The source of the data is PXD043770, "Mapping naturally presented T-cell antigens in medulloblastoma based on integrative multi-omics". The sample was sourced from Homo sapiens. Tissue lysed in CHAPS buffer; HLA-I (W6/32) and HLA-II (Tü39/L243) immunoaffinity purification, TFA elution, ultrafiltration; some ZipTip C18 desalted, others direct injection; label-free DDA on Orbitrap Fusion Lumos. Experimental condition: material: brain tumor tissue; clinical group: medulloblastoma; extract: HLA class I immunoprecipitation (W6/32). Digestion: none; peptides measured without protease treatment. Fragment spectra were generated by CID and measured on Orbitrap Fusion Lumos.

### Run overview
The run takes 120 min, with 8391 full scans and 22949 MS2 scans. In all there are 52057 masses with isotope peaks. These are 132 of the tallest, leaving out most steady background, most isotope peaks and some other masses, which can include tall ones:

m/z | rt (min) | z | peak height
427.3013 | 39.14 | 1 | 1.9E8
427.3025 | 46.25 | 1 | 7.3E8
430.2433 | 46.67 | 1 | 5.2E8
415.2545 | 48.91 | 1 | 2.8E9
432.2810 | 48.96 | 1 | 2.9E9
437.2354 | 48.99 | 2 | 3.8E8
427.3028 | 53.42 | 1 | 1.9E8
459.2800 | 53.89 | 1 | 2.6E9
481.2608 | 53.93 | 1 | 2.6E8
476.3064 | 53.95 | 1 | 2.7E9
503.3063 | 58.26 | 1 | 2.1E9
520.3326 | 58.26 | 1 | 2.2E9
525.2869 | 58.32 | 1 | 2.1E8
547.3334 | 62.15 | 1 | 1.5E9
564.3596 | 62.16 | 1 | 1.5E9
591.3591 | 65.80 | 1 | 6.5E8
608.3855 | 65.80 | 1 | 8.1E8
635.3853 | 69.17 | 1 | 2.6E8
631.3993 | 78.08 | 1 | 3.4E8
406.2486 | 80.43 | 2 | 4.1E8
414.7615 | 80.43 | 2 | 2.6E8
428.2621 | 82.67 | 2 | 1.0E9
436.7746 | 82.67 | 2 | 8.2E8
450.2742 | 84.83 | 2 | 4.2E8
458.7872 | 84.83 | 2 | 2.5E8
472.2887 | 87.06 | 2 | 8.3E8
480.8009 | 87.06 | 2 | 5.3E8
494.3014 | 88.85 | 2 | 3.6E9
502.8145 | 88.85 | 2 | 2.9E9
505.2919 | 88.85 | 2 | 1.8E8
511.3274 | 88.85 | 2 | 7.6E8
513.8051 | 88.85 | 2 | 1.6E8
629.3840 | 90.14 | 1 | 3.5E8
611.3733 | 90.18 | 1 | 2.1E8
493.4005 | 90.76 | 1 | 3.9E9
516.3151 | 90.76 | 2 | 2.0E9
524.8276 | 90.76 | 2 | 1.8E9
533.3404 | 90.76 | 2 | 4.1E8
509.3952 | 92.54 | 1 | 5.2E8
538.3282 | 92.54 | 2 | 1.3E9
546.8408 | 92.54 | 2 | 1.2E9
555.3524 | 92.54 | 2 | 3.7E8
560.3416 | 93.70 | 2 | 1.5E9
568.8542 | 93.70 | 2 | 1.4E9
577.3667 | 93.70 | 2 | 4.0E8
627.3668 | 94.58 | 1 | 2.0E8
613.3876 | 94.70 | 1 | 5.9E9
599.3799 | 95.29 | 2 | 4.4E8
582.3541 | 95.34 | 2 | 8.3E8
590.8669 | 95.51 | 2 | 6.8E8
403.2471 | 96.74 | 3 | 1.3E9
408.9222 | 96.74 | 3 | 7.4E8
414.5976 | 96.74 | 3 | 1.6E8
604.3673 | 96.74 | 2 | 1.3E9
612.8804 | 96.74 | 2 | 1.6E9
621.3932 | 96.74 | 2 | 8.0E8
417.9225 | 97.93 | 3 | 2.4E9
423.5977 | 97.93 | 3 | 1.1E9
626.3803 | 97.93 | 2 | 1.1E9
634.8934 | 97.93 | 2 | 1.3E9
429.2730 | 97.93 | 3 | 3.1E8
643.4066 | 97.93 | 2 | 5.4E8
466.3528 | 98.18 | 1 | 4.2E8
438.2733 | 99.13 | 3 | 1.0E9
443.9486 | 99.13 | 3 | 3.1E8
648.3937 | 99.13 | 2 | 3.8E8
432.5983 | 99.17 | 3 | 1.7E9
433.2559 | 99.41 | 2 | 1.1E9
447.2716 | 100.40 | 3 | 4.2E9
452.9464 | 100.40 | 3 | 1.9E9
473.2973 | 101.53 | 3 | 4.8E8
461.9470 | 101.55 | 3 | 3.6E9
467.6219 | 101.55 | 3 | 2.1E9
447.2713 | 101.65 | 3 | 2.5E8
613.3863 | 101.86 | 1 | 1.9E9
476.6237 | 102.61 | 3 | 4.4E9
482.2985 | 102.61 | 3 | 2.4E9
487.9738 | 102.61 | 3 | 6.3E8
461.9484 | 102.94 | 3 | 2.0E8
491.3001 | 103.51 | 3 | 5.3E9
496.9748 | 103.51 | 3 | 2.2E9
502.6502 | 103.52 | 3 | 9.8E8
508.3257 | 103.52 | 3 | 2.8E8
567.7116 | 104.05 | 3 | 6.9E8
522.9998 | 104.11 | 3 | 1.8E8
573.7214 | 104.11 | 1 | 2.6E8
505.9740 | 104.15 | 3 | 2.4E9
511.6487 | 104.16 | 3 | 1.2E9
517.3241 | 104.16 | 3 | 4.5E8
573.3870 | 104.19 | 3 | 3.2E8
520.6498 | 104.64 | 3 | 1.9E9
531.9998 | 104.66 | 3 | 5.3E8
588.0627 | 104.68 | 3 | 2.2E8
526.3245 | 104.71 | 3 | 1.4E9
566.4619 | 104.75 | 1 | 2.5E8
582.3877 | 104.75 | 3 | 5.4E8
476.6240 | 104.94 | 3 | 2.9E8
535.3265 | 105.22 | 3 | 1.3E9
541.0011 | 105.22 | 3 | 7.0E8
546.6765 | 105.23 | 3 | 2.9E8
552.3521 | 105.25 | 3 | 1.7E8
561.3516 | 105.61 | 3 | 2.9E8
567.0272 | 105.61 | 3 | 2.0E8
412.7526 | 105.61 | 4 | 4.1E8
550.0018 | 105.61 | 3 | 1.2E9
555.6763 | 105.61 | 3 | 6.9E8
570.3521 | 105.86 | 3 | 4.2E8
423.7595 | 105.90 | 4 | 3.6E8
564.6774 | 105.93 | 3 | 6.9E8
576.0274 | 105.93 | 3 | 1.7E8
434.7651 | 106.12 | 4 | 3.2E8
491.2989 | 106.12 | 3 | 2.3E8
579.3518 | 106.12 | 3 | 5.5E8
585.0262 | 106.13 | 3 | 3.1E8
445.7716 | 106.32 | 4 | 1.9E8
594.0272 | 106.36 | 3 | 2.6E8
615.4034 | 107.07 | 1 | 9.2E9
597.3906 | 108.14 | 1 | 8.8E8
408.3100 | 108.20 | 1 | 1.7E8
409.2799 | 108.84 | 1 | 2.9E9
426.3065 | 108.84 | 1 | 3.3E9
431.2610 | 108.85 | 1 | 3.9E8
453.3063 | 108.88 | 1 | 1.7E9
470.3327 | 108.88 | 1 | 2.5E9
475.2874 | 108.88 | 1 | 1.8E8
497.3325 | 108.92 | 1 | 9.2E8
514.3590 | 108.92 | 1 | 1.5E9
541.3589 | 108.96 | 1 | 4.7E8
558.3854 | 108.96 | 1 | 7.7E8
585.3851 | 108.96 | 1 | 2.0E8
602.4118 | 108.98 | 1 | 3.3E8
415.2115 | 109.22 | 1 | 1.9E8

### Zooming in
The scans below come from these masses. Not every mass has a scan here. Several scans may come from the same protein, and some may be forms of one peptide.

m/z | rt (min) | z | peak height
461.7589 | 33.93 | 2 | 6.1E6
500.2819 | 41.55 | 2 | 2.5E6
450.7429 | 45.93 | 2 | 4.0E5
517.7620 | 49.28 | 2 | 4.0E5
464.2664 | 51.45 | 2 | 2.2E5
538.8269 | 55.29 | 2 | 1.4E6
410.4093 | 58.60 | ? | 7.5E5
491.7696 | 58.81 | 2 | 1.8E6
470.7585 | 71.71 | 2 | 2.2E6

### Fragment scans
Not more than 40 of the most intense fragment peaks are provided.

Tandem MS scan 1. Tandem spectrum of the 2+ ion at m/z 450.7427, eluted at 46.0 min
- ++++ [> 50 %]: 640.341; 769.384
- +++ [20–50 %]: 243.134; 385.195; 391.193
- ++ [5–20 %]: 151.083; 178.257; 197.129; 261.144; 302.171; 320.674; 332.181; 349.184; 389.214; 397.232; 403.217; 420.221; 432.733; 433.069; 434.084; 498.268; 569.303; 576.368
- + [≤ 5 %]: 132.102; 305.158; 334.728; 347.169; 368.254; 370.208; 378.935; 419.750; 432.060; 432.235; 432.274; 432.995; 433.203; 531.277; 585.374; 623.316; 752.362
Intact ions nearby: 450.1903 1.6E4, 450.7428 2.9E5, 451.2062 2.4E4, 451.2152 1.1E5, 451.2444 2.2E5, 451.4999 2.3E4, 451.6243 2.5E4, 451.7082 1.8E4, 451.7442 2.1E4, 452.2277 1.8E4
Fragment annotation: y1 at 132.102 | y2 at 261.144 | y3 at 332.181 | y4 at 403.217 | y5 at 531.277 | b3 at 370.208 | b4 at 498.268 | b5 at 569.303 | b6 at 640.341 | b7 at 769.384 | y2-18 at 243.134 | b6-17 at 623.316 | b7-17 at 752.362
Assignment: QQIQAAEI (firm)
Protein: Transcriptional regulator QRICH1 (QRICH1, Q2TAL8)

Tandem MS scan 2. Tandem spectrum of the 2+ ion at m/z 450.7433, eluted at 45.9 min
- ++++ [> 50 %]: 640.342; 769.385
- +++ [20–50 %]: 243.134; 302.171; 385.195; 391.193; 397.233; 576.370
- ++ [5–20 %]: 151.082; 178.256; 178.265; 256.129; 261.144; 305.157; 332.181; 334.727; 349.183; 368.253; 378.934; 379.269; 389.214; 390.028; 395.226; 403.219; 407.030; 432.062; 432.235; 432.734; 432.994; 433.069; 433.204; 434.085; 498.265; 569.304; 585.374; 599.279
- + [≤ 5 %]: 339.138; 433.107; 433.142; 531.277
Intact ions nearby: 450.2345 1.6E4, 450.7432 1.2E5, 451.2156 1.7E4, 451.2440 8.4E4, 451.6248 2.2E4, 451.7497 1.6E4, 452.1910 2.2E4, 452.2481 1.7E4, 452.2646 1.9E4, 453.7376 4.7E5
The same precursor as scan 1 and at about the same time. Recurring here: scan 1's b4, b5, b6, b7, y2, y3, y4 and y5.
Fragment annotation: y2 at 261.144 | y3 at 332.181 | y4 at 403.219 | y5 at 531.277 | b4 at 498.265 | b5 at 569.304 | b6 at 640.342 | b7 at 769.385 | y2-18 at 243.134
Assignment: QQIQAAEI (fair); AAAAAAAAAEL (speculative); GKSPAQAEL (speculative)
The evidence is split between these peptides.
Protein: Transcriptional regulator QRICH1 (QRICH1, Q2TAL8), if the peptide is right

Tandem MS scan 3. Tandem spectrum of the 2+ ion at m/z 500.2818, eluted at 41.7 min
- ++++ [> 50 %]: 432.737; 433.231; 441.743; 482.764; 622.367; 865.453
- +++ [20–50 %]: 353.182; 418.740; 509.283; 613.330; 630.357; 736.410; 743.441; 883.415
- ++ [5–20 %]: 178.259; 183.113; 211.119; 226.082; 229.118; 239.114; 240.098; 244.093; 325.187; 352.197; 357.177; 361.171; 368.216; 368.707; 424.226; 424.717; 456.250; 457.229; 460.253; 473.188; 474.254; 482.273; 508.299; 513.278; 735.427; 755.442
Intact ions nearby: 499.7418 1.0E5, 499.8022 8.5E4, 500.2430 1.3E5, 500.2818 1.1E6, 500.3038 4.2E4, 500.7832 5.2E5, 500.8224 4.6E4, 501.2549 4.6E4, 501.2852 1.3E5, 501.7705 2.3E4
Fragment annotation: y3 at 361.171 | y4 at 474.254 | y5 at 630.357 | y6 at 743.441 | b7^2 at 441.743 | y2-18 at 229.118 | y4-18 at 456.250 | y4-17 at 457.229 | y5-17 at 613.330 | b2-18 at 239.114 | b2-17 at 240.098 | b3-18 at 352.197 | b3-17 at 353.182 | b4-18 at 508.299 | b4-17 at 509.283 | b5-17 at 622.367 | b6-18 at 735.427 | b6-17 at 736.410 | b6-18^2 at 368.216 | b6-17^2 at 368.707 | b7-17 at 865.453 | b7-18^2 at 432.737 | b7-17^2 at 433.231 | int NE-18 at 226.082 | int NE at 244.093 | int INE at 357.177 | int RINE at 513.278
Assignment: QQIRINEV (firm)
Protein: Twinfilin-2 (TWF2, Q6IBS0)

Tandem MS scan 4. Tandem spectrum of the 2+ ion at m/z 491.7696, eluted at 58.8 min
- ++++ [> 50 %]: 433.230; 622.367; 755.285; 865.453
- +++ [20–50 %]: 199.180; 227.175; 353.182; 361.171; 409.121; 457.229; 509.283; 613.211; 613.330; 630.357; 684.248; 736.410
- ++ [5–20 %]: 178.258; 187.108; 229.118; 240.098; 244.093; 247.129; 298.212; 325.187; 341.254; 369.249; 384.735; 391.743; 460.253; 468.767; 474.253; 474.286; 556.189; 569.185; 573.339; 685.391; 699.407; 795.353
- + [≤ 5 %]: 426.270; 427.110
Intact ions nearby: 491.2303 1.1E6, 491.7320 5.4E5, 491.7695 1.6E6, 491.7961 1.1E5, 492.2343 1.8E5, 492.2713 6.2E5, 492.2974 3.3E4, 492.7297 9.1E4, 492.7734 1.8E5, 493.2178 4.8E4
Against scan 3, this peptide measures about 17.02 Da lighter. The peaks in common include scan 3's y3, y4 and y5. Shifted by that mass, divided by the ion's charge: scan 3's b7^2 to 433.230.
Fragment annotation: y2 at 247.129 | y3 at 361.171 | y4 at 474.253 | y5 at 630.357 | b2 at 240.098 | b3 at 353.182 | b4 at 509.283 | b5 at 622.367 | b6 at 736.410 | b7 at 865.453 | b7^2 at 433.230 | y2-18 at 229.118 | y4-17 at 457.229 | y5-17 at 613.330 | a3 at 325.187 | int NE at 244.093
Assignment: [Gln->pyro-Glu]-QQIRINEV (firm)
Protein: Twinfilin-2 (TWF2, Q6IBS0)

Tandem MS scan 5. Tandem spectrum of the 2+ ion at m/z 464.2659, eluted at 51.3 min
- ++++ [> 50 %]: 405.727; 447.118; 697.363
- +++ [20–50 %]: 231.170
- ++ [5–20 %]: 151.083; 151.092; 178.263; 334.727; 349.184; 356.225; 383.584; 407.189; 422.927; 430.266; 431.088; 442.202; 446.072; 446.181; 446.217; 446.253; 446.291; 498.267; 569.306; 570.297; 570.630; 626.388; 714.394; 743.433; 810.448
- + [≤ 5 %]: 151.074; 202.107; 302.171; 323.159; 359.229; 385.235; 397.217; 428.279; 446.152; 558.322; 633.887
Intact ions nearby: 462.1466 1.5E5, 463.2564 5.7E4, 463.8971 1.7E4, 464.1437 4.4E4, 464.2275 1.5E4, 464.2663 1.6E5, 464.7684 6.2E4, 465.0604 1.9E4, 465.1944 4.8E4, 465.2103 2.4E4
Fragment annotation: y2 at 231.170 | y3 at 359.229 | y4 at 430.266 | y5 at 558.322 | b4 at 498.267 | b5 at 569.306 | b6 at 697.363 | b7 at 810.448
Assignment: QQIQAQLV (firm)
Protein: Transcriptional regulator QRICH1 (QRICH1, Q2TAL8)

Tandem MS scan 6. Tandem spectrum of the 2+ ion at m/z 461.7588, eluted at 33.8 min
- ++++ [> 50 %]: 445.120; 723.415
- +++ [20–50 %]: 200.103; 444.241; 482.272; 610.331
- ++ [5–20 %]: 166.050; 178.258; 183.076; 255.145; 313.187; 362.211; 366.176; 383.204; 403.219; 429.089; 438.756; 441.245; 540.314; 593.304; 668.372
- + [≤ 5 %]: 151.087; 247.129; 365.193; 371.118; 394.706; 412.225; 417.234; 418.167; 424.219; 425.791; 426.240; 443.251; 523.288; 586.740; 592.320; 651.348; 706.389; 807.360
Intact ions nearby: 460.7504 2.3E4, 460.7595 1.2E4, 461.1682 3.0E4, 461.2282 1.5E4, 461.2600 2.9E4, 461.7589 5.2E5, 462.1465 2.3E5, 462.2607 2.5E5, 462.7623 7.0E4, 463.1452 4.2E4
Fragment annotation: y2 at 255.145 | y3 at 383.204 | y4 at 482.272 | y5 at 610.331 | y6 at 723.415 | y6^2 at 362.211 | y7^2 at 426.240 | b2 at 200.103 | b3 at 313.187 | b4 at 441.245 | b5 at 540.314 | b6 at 668.372 | b7^2 at 403.219 | y3-18 at 365.193 | y3-17 at 366.176 | y5-17 at 593.304 | y6-17 at 706.389 | b2-17 at 183.076 | b4-17 at 424.219 | b5-17 at 523.288 | b6-17 at 651.348 | b7-17^2 at 394.706
Assignment: AQIQVQHV (firm)
Protein: Transcriptional regulator QRICH1 (QRICH1, Q2TAL8)

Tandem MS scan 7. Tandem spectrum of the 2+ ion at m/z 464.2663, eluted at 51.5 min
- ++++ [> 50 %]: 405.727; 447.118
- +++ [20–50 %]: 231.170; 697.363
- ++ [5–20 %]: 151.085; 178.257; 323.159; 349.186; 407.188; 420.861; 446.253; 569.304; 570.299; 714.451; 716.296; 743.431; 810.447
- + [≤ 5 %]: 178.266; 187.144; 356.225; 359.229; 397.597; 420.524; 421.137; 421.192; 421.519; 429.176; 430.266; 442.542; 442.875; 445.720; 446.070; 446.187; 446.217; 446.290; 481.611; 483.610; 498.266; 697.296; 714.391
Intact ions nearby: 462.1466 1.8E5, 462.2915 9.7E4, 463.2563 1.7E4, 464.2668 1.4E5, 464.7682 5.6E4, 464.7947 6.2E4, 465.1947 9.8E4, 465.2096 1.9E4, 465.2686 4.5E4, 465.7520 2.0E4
Same precursor as scan 5 and at about the same time. Recurring here: scan 5's b4, b5, b6, b7, y2, y3 and y4.
Fragment annotation: y2 at 231.170 | y3 at 359.229 | y4 at 430.266 | b4 at 498.266 | b5 at 569.304 | b6 at 697.363 | b7 at 810.447
Assignment: QQIQAQLV (firm)
Protein: Transcriptional regulator QRICH1 (QRICH1, Q2TAL8)

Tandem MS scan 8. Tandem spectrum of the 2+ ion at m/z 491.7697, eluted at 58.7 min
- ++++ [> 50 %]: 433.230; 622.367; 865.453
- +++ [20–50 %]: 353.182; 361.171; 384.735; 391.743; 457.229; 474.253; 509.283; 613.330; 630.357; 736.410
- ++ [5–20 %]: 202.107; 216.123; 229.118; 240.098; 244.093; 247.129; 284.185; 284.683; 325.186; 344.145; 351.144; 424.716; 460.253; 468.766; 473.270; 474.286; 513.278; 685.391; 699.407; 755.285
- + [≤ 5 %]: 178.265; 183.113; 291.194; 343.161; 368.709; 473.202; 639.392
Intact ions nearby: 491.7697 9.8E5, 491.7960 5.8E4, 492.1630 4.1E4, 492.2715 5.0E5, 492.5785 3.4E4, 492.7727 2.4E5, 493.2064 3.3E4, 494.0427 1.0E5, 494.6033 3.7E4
The same precursor as scan 4 and at about the same time. Recurring here: that scan's b5, b6, b7, b7^2, y2, y3, y4 and y5.
Fragment annotation: y2 at 247.129 | y3 at 361.171 | y4 at 474.253 | y5 at 630.357 | b2 at 240.098 | b3 at 353.182 | b4 at 509.283 | b5 at 622.367 | b6 at 736.410 | b6^2 at 368.709 | b7 at 865.453 | b7^2 at 433.230 | y2-18 at 229.118 | y3-18 at 343.161 | y3-17 at 344.145 | y4-17 at 457.229 | y5-17 at 613.330 | b7-17^2 at 424.716 | a3 at 325.186 | int NE at 244.093 | int RINE at 513.278
Assignment: [Gln->pyro-Glu]-QQIRINEV (firm)
Protein: Twinfilin-2 (TWF2, Q6IBS0)

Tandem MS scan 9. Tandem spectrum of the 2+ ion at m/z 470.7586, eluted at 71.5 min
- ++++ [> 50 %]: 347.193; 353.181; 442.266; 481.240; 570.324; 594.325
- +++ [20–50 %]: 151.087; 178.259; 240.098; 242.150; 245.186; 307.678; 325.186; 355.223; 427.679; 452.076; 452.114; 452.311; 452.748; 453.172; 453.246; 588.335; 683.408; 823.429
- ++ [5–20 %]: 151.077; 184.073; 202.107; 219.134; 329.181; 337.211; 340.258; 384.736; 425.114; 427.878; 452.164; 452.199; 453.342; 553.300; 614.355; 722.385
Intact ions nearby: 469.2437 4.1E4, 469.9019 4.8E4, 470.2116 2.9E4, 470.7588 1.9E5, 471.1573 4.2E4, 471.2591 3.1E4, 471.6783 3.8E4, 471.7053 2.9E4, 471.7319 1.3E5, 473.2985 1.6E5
Fragment annotation: y2 at 219.134 | y3 at 347.193 | y5 at 588.335 | b2 at 240.098 | b3 at 353.181 | b4 at 481.240 | b5 at 594.325 | b6 at 722.385 | b7 at 823.429 | y3-18 at 329.181 | y4-18 at 442.266 | y5-18 at 570.324 | y6-18 at 683.408 | a3 at 325.186 | a4 at 453.246 | int QI at 242.150
Assignment: [Gln->pyro-Glu]-QQIQIQTV (firm)
Protein: Transcriptional regulator QRICH1 (QRICH1, Q2TAL8)

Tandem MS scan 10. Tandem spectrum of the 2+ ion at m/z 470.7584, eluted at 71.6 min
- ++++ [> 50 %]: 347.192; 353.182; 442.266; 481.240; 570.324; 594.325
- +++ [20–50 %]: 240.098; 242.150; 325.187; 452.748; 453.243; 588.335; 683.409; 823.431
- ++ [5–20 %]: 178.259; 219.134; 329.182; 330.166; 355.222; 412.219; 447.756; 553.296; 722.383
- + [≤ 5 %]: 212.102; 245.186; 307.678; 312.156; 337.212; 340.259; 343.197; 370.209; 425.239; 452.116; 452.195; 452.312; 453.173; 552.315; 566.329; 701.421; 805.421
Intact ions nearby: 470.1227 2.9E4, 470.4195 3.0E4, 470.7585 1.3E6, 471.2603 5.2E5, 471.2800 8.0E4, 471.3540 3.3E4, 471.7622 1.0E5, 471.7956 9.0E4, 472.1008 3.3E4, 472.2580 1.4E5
Same precursor as scan 9 and at about the same time. Shared peaks include scan 9's b3, b4, b5, b6, b7, y2, y3 and y5.
Fragment annotation: y2 at 219.134 | y3 at 347.192 | y5 at 588.335 | y6 at 701.421 | b2 at 240.098 | b3 at 353.182 | b4 at 481.240 | b5 at 594.325 | b6 at 722.383 | b7 at 823.431 | y3-18 at 329.182 | y3-17 at 330.166 | y4-18 at 442.266 | y5-18 at 570.324 | y6-18 at 683.409 | b7-18 at 805.421 | a2 at 212.102 | a3 at 325.187 | a4 at 453.243 | a5 at 566.329 | int QI at 242.150 | int IQT at 343.197 | int QIQ at 370.209
Assignment: [Gln->pyro-Glu]-QQIQIQTV (firm)
Protein: Transcriptional regulator QRICH1 (QRICH1, Q2TAL8)

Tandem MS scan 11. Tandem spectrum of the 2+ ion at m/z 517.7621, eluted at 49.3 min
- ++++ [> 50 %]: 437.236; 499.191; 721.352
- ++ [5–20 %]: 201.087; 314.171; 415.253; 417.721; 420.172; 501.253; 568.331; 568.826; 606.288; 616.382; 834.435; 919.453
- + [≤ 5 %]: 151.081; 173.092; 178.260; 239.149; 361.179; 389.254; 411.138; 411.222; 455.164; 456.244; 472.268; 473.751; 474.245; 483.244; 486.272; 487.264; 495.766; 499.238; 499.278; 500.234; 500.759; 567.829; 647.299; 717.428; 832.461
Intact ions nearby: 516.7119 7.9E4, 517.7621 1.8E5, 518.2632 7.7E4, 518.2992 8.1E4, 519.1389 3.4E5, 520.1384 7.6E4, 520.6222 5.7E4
Fragment annotation: y6 at 721.352 | y6^2 at 361.179 | y7 at 834.435 | y7^2 at 417.721 | b2 at 201.087 | b3 at 314.171 | b4 at 411.222 | b8 at 919.453 | y5-18 at 606.288 | a2 at 173.092
Assignment: AEIPEEHIP (firm)
Protein: Transcriptional regulator QRICH1 (QRICH1, Q2TAL8)

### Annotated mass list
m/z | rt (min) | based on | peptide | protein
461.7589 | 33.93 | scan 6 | AQIQVQHV | QRICH1
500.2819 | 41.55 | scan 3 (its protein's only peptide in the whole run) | QQIRINEV | TWF2 (rests on one peptide)
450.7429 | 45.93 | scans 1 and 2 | QQIQAAEI | QRICH1
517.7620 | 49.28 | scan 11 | AEIPEEHIP | QRICH1
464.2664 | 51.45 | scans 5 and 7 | QQIQAQLV | QRICH1
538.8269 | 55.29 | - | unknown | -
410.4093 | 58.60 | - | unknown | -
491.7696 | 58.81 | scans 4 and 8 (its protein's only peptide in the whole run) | [Gln->pyro-Glu]-QQIRINEV | TWF2 (rests on one peptide)
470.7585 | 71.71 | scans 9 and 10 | [Gln->pyro-Glu]-QQIQIQTV | QRICH1

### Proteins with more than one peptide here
- Scans 1, 5, 6, 7, 9, 10 and 11: 5 peptides of Transcriptional regulator QRICH1 (QRICH1, Q2TAL8). These scans cover residues 167-174, 178-191, 193-200 and 209-216 of its 776 residues. Scan 2 may belong here too.